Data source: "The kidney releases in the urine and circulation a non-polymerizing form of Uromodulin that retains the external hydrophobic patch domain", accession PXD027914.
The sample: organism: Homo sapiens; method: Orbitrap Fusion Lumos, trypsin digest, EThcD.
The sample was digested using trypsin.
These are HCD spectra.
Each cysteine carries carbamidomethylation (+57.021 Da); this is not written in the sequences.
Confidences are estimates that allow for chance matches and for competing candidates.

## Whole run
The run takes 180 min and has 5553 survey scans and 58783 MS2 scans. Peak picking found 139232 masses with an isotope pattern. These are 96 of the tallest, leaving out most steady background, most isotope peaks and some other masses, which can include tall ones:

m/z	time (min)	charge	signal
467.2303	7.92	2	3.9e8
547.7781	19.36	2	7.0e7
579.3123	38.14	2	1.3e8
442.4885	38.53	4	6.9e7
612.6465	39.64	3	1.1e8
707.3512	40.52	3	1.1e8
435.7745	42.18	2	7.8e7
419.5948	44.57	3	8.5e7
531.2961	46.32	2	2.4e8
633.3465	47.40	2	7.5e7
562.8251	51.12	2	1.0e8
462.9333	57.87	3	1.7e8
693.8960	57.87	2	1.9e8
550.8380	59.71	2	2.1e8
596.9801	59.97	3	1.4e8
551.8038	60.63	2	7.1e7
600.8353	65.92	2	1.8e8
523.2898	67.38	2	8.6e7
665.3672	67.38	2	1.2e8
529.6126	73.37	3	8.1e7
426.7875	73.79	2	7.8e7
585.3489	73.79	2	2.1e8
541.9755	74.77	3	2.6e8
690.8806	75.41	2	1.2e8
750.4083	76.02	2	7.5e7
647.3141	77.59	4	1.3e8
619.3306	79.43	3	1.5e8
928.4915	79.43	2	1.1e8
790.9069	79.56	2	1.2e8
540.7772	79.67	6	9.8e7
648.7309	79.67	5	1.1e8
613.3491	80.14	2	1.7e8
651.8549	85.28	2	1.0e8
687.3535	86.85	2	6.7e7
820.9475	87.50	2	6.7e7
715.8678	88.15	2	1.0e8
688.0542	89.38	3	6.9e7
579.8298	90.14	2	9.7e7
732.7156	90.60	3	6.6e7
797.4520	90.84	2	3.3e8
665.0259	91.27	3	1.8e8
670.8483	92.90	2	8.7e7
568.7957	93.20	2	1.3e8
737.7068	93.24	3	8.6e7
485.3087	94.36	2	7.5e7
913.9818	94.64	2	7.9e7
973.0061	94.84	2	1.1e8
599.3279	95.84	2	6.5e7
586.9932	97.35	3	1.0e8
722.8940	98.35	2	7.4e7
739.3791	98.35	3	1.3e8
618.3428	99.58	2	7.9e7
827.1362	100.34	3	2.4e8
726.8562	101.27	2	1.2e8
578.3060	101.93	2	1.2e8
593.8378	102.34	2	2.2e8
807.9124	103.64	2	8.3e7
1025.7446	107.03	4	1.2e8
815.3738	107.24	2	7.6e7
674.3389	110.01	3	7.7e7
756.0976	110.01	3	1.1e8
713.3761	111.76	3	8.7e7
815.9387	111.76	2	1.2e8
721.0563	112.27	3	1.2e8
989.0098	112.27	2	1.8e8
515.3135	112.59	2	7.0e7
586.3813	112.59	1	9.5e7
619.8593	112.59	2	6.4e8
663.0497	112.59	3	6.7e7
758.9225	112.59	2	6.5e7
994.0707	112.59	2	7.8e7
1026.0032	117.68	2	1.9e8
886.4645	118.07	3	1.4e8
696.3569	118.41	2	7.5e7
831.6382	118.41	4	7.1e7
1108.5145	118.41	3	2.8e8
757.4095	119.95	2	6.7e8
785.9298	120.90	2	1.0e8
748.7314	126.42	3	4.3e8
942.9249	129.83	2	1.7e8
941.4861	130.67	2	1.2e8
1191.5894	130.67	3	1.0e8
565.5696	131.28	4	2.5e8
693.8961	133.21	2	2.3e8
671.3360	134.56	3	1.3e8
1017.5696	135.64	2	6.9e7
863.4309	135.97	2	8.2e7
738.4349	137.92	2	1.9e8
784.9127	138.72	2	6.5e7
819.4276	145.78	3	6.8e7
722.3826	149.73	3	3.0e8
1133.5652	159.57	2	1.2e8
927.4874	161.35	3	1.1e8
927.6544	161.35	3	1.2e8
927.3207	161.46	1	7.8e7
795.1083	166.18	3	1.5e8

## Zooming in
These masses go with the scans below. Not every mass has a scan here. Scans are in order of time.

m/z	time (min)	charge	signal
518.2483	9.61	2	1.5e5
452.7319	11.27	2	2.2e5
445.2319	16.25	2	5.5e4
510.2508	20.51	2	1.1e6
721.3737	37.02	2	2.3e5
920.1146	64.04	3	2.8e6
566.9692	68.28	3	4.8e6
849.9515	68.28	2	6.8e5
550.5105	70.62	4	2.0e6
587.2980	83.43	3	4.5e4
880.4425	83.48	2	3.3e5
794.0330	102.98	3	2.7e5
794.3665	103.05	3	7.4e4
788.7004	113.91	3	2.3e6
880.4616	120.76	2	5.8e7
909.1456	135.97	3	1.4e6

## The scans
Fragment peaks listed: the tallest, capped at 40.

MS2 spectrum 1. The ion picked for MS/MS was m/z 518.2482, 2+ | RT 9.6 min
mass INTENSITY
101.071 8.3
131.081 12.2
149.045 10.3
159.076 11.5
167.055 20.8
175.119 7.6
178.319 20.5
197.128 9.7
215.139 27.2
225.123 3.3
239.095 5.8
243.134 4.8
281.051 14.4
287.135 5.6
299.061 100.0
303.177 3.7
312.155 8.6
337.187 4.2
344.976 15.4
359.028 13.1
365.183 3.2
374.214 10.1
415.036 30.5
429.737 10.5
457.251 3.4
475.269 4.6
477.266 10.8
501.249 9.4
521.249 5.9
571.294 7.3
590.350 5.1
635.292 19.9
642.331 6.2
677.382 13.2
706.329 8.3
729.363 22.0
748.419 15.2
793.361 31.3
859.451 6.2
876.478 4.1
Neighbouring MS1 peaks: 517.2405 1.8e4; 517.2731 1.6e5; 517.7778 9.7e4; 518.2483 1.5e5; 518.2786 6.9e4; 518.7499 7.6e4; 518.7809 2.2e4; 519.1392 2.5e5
Best hit: ELSANM[+15.9949]AQR
Certainty: very strong, 99%
Peaks accounted for: y1 +R = 175.119, y2 +Q = 303.177, y3 +A = 374.214, y4 +M[+15.9949] = 521.249, y5 +N = 635.292, y6 +A = 706.329, y7 +S = 793.361, b2 +EL = 243.134, y4-CH4SO = 457.251, y5-CH4SO = 571.294, y6-CH4SO = 642.331, y7-CH4SO = 729.363, b2-H2O = 225.123, b3-H2O = 312.155, a2 = 215.139, immonium Q = 101.071
Likely also present: SAQASLTQTK [z=2] - b2 = 159.076, b3 = 287.135, y4 = 477.266, y5 = 590.350, y6 = 677.382, y7 = 748.419, y8 = 876.478

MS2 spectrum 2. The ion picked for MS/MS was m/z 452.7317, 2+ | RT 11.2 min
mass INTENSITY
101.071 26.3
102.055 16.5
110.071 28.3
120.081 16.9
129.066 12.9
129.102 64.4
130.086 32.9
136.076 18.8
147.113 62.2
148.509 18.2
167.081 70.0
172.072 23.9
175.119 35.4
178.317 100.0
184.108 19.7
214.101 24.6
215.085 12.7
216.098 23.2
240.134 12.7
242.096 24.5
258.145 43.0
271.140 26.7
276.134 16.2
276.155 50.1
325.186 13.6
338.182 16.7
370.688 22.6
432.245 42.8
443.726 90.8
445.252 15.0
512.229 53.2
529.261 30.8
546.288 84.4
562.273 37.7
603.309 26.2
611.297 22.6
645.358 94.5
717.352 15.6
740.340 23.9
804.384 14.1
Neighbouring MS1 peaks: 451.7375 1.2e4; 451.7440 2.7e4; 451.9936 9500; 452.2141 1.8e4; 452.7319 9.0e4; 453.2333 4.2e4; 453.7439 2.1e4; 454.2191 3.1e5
Best hit: QMVNGVEK
Certainty: very strong, 99%
Peaks accounted for: y1 +K = 147.113, y2 +E = 276.155, y4 +GV = 432.245, y5 +N = 546.288, y6 +V = 645.358, y1-H2O = 129.102, y1-NH3 = 130.086, y2-H2O = 258.145, y5-NH3 = 529.261, b2-H2O = 242.096, b5-H2O = 512.229, b6-H2O = 611.297, b7-H2O = 740.340, a1 = 101.071, precursor-H2O²⁺ = 443.726, int NG = 172.072, int VNG = 271.140, immonium E = 102.055

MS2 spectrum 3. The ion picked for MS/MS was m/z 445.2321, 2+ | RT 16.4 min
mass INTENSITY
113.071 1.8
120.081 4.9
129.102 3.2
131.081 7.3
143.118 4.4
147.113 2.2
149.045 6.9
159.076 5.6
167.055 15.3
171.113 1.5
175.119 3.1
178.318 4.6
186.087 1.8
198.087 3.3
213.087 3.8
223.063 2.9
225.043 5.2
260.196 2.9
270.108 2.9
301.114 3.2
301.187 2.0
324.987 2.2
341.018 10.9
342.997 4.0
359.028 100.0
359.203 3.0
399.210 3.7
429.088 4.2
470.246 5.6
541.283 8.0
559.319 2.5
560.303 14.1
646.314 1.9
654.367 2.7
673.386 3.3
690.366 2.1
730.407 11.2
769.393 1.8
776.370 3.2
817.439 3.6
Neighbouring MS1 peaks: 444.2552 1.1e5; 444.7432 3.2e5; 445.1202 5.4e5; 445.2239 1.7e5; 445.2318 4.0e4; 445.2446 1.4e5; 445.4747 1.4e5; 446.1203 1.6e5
Best hit: LGCTVPSR
Certainty: moderate, 65%
Next best: something unlisted - very weak, 35%
Peaks accounted for: y1 +R = 175.119, y3 +PS = 359.203, y5 +TV = 559.319, y7 +GC = 776.370, b2 +LG = 171.113, a2 = 143.118
Likely also present: ASGIDGQLK [z=2] - y1 = 147.113, b2 = 159.076, y2 = 260.196, y5 = 560.303, y6 = 673.386, y7 = 730.407, y8 = 817.439

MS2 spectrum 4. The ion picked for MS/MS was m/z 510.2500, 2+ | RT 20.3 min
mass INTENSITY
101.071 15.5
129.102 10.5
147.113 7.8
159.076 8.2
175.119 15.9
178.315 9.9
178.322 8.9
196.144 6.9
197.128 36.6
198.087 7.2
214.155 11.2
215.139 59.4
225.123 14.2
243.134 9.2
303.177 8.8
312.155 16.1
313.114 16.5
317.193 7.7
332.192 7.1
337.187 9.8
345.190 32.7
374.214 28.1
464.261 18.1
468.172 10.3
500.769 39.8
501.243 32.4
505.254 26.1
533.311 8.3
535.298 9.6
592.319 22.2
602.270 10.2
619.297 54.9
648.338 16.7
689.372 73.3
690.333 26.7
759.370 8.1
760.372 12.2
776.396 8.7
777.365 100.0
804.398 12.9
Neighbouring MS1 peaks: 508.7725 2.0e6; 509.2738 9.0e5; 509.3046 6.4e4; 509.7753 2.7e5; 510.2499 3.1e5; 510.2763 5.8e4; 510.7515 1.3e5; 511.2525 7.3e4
Against scan 1, this peptide measures about 16.00 Da lighter. The peaks in common include scan 1's b2, y1, y2 and y3. Moved by the same mass: scan 1's y4 to 505.254, y5 to 619.297, y6 to 690.333, y7 to 777.365.
Best hit: ELSANMAQR
Certainty: very strong, 99%
Peaks accounted for: y1 +R = 175.119, y2 +Q = 303.177, y3 +A = 374.214, y4 +M = 505.254, y5 +N = 619.297, y6 +A = 690.333, y7 +S = 777.365, b2 +EL = 243.134, y5-NH3 = 602.270, b2-H2O = 225.123, b3-H2O = 312.155, a2 = 215.139, precursor-H2O²⁺ = 501.243, int SA = 159.076, immonium Q = 101.071

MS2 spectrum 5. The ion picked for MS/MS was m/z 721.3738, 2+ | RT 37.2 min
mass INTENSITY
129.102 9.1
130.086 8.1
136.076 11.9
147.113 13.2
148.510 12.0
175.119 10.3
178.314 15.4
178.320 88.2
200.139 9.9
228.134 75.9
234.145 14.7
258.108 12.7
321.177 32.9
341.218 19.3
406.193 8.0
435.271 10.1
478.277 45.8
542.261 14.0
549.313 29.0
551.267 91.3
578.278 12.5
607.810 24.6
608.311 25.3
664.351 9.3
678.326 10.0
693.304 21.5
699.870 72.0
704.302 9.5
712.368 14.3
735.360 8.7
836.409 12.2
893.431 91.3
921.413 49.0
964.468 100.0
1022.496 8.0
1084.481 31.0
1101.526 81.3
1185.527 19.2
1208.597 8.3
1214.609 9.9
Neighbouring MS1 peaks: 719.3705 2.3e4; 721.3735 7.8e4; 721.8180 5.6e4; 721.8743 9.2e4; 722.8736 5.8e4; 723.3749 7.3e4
Best hit: [+43.0058]-AIIHAGTGNGSVSSK
Certainty: strong, 90%
Peaks accounted for: y1 +K = 147.113, y2 +S = 234.145, y3 +S = 321.177, y8 = 735.360, y9 +T = 836.409, y10 +G = 893.431, y11 +A = 964.468, y12 +H = 1101.526, y12²⁺ = 551.267, y13 +I = 1214.609, y13²⁺ = 607.810, y14²⁺ +I = 664.351, b2 +[+43.0058]-AI = 228.134, b3 +I = 341.218, b4 +H = 478.277, b5 +A = 549.313, b11 = 1022.496, b13 +VS = 1208.597, y1-H2O = 129.102, y1-NH3 = 130.086, y12-H2O²⁺ = 542.261, a2 = 200.139, precursor-H2O²⁺ = 712.368, int IIHA = 435.271, y13²⁺ isotope = 608.311

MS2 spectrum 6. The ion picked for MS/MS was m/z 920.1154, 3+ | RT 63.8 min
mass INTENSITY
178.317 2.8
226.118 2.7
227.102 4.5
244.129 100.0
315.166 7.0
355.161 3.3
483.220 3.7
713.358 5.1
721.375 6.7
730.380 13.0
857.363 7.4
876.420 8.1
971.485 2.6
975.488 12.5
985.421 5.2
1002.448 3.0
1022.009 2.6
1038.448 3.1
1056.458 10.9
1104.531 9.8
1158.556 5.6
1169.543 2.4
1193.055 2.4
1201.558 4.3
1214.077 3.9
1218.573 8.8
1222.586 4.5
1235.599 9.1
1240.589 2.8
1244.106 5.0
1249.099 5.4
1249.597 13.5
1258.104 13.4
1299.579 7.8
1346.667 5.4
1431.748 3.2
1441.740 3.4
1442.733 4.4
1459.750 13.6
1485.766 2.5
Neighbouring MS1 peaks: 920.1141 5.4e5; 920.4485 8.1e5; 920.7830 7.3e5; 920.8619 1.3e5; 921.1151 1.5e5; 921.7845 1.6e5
Best hit: QIRDEAYVENKLPGAEQTGTDQAPQ
Certainty: very strong, 99%
Peaks accounted for: y2 +PQ = 244.129, y3 +A = 315.166, y13 = 1299.579, b6 = 713.358, b7 +Y = 876.420, b8 +V = 975.488, b9 +E = 1104.531, b10 +N = 1218.573, b11 +K = 1346.667, b12 +L = 1459.750, b12²⁺ = 730.380, b17²⁺ = 971.485, b18²⁺ +T = 1022.009, b21²⁺ +GTD = 1158.556, b22²⁺ +Q = 1222.586, b23²⁺ +A = 1258.104, y2-H2O = 226.118, y2-NH3 = 227.102, y10-H2O = 1056.458, b12-H2O = 1441.740, b12-NH3 = 1442.733, b12-H2O²⁺ = 721.375, b22-NH3²⁺ = 1214.077, b23-H2O²⁺ = 1249.099, b23-NH3²⁺ = 1249.597, a12 = 1431.748, int PGAE = 355.161, int PGAEQ = 483.220

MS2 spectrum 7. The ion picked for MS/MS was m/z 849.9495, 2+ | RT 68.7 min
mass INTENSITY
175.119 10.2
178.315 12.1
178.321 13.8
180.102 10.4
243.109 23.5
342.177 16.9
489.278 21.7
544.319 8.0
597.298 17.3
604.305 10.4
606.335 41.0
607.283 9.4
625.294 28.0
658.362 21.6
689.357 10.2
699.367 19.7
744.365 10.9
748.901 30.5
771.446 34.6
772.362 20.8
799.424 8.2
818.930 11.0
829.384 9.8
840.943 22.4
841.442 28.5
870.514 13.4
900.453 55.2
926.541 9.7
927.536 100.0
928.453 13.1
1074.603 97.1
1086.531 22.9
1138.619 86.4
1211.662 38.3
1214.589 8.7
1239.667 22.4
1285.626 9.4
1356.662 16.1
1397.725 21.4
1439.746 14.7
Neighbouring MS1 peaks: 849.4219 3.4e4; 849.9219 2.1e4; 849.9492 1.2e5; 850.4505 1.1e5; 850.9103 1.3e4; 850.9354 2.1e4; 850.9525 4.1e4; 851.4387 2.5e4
Best hit: TTVGEHFGVINAANLR
Certainty: very strong, 99%
Peaks accounted for: y1 +R = 175.119, y5 = 544.319, y6 +N = 658.362, y7 +I = 771.446, y8 +V = 870.514, y9 +G = 927.536, y10 +F = 1074.603, y11 +H = 1211.662, y11²⁺ = 606.335, y13 +GE = 1397.725, y13²⁺ = 699.367, y14²⁺ +V = 748.901, y15²⁺ +T = 799.424, b6 = 625.294, b7 +F = 772.362, b8 +G = 829.384, b9 +V = 928.453, b6-H2O = 607.283, a6 = 597.298, a7 = 744.365, a9 = 900.453, precursor-H2O²⁺ = 840.943, precursor-NH3²⁺ = 841.442

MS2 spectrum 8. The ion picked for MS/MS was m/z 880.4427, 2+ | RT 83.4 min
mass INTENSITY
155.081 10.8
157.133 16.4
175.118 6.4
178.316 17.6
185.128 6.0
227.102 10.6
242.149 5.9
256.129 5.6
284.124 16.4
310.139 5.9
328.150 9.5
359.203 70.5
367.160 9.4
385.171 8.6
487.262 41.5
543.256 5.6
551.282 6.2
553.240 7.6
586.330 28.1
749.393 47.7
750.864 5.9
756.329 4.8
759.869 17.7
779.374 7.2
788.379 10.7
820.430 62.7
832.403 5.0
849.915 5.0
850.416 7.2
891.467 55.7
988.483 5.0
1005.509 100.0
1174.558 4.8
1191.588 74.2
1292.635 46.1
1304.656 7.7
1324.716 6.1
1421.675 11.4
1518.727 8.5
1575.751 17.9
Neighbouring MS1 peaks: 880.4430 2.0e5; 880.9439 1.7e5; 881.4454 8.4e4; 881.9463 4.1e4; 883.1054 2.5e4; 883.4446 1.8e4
Best hit: AIGPETWNAAYVQPSR
Certainty: very strong, 99%
Peaks accounted for: y1 +R = 175.118, y3 +PS = 359.203, y4 +Q = 487.262, y5 +V = 586.330, y6 +Y = 749.393, y7 +A = 820.430, y8 +A = 891.467, y9 +N = 1005.509, y10 +W = 1191.588, y11 +T = 1292.635, y12 +E = 1421.675, y13 +P = 1518.727, y13²⁺ = 759.869, y14 +G = 1575.751, y14²⁺ = 788.379, b2 +AI = 185.128, b3 +G = 242.149, b11 = 1174.558, y9-NH3 = 988.483, y13-H2O²⁺ = 750.864, y14-H2O²⁺ = 779.374, b6-H2O = 551.282, a2 = 157.133, int GP = 155.081, int PE = 227.102, int GPE = 284.124, int PET-H2O = 310.139, int PET = 328.150, int GPET = 385.171

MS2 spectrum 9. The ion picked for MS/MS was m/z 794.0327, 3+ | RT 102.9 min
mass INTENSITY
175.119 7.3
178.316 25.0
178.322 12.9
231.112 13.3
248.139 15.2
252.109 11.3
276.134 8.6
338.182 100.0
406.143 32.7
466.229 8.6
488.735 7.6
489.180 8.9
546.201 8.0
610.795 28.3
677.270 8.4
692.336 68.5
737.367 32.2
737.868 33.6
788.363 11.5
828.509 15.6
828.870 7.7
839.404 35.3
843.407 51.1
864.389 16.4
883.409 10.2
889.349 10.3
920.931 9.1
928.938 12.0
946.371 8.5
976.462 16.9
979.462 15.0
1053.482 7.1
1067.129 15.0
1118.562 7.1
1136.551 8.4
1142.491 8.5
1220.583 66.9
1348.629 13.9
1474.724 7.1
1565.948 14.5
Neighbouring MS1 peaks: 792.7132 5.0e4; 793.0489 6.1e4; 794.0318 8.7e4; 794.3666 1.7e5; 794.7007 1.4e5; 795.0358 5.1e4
Best hit: QFM[+15.9949]TGNPDGPVPFHFPAADYR
Certainty: very strong, 99%
Peaks accounted for: y1 +R = 175.119, y2 +Y = 338.182, y6 = 692.336, y7 +F = 839.404, y8 +H = 976.462, y8²⁺ = 488.735, y10 +PF = 1220.583, y10²⁺ = 610.795, y13²⁺ +GPV = 737.367, y15²⁺ +PD = 843.407, y18²⁺ +TGN = 979.462, b2 +QF = 276.134, b3-NH3 = 406.143, b6-H2O = 677.270, b8-H2O = 889.349, b9-H2O = 946.371, b11-H2O = 1142.491, a2 = 248.139, precursor-NH3³⁺ = 788.363, int PDGPV = 466.229, y13²⁺ isotope = 737.868

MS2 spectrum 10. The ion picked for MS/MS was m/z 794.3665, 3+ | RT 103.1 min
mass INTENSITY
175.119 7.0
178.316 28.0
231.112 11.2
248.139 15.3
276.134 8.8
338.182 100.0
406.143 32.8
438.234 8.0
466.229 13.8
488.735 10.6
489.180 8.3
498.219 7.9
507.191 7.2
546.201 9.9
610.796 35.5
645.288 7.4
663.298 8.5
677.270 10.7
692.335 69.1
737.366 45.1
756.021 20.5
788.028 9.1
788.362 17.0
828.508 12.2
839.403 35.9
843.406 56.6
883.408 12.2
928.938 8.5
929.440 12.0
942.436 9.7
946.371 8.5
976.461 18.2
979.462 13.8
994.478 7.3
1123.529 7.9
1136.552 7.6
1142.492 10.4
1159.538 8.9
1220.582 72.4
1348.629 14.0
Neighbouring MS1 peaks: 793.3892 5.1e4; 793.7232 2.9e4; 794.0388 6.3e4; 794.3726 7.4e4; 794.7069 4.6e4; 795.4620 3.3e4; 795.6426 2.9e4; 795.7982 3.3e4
Best hit: QFM[+15.9949]TGNPDGPVPFHFPAADYR as its M+1 isotope
Certainty: very strong, 99%
Peaks accounted for: y1 +R = 175.119, y2 +Y = 338.182, y6 = 692.335, y7 +F = 839.403, y8 +H = 976.461, y8²⁺ = 488.735, y9 +F = 1123.529, y10 +P = 1220.582, y10²⁺ = 610.796, y13²⁺ +GPV = 737.366, y15²⁺ +PD = 843.406, y18²⁺ +TGN = 979.462, b2 +QF = 276.134, b3-NH3 = 406.143, b4-NH3 = 507.191, b6-H2O = 677.270, b9-H2O = 946.371, b11-H2O = 1142.492, a2 = 248.139, precursor-H2O³⁺ = 788.028, precursor-NH3³⁺ = 788.362, int PDGPV = 466.229

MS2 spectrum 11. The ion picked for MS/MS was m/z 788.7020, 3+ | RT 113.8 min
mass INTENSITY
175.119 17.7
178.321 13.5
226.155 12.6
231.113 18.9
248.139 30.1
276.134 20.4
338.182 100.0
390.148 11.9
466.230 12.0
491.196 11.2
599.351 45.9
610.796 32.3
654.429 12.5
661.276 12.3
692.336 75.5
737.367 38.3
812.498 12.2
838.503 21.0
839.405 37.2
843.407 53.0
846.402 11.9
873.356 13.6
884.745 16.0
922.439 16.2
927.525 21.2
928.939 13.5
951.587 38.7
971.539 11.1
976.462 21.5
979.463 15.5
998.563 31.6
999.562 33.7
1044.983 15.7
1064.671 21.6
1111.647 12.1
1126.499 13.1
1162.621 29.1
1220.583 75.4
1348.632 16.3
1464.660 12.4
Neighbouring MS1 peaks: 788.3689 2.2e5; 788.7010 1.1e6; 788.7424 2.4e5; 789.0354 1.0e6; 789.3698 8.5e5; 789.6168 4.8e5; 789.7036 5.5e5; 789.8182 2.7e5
Relative to scan 9, this peptide measures about 15.99 Da lighter. Recurring here: scan 9's y6, y7, y8, y10, y10²⁺, y13²⁺, y15²⁺ and y18²⁺.
Best hit: QFMTGNPDGPVPFHFPAADYR
Certainty: very strong, 99%
Peaks accounted for: y1 +R = 175.119, y2 +Y = 338.182, y6 = 692.336, y7 +F = 839.405, y8 +H = 976.462, y10 +PF = 1220.583, y10²⁺ = 610.796, y13²⁺ +GPV = 737.367, y15²⁺ +PD = 843.407, y17²⁺ +GN = 928.939, y18²⁺ +T = 979.463, y19²⁺ +M = 1044.983, b2 +QF = 276.134, b3-NH3 = 390.148, b4-NH3 = 491.196, b6-H2O = 661.276, b8-H2O = 873.356, b11-H2O = 1126.499, a2 = 248.139, int PDGPV = 466.230
Likely also present: TTTPKPLVLIILDGFGHSESHHDNAVYSANKPVLDR [z=5] - y5 = 599.351, b8 = 838.503, b9 = 951.587, y9 = 999.562, b10 = 1064.671, y10 = 1162.621

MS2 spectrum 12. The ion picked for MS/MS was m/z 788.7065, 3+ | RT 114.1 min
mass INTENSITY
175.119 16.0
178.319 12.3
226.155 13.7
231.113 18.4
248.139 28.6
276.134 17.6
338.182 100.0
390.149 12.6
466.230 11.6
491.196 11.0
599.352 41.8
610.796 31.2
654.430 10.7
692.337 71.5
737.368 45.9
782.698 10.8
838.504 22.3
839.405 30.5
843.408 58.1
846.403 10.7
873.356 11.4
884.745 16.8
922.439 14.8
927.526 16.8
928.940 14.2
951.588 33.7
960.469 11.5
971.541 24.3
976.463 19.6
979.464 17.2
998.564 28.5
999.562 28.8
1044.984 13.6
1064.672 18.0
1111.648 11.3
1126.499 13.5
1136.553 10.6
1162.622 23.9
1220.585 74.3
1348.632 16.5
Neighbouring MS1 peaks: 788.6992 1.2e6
Same precursor as scan 11 and at about the same time. Recurring here: that scan's y8, y10, y10²⁺, y13²⁺, y15²⁺, y17²⁺, y18²⁺ and y19²⁺.
Best hit: QFMTGNPDGPVPFHFPAADYR
Certainty: strong, 90%
Peaks accounted for: y1 +R = 175.119, y2 +Y = 338.182, y6 = 692.337, y7 +F = 839.405, y8 +H = 976.463, y10 +PF = 1220.585, y10²⁺ = 610.796, y13²⁺ +GPV = 737.368, y15²⁺ +PD = 843.408, y17²⁺ +GN = 928.940, y18²⁺ +T = 979.464, y19²⁺ +M = 1044.984, b2 +QF = 276.134, b3-NH3 = 390.149, b4-NH3 = 491.196, b8-H2O = 873.356, b11-H2O = 1126.499, a2 = 248.139, precursor-H2O³⁺ = 782.698, int PDGPV = 466.230

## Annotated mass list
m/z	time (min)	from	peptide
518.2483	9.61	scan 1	ELSANM[+15.9949]AQR
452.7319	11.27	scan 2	QMVNGVEK
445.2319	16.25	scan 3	LGCTVPSR (uncertain)
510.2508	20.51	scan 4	ELSANMAQR
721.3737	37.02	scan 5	[+43.0058]-AIIHAGTGNGSVSSK
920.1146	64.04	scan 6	QIRDEAYVENKLPGAEQTGTDQAPQ
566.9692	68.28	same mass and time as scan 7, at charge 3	TTVGEHFGVINAANLR
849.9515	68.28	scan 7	TTVGEHFGVINAANLR
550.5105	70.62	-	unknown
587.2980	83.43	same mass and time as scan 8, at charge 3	AIGPETWNAAYVQPSR
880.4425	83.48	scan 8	AIGPETWNAAYVQPSR
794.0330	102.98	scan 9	QFM[+15.9949]TGNPDGPVPFHFPAADYR
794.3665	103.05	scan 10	QFM[+15.9949]TGNPDGPVPFHFPAADYR as its M+1 isotope
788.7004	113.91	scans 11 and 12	QFMTGNPDGPVPFHFPAADYR
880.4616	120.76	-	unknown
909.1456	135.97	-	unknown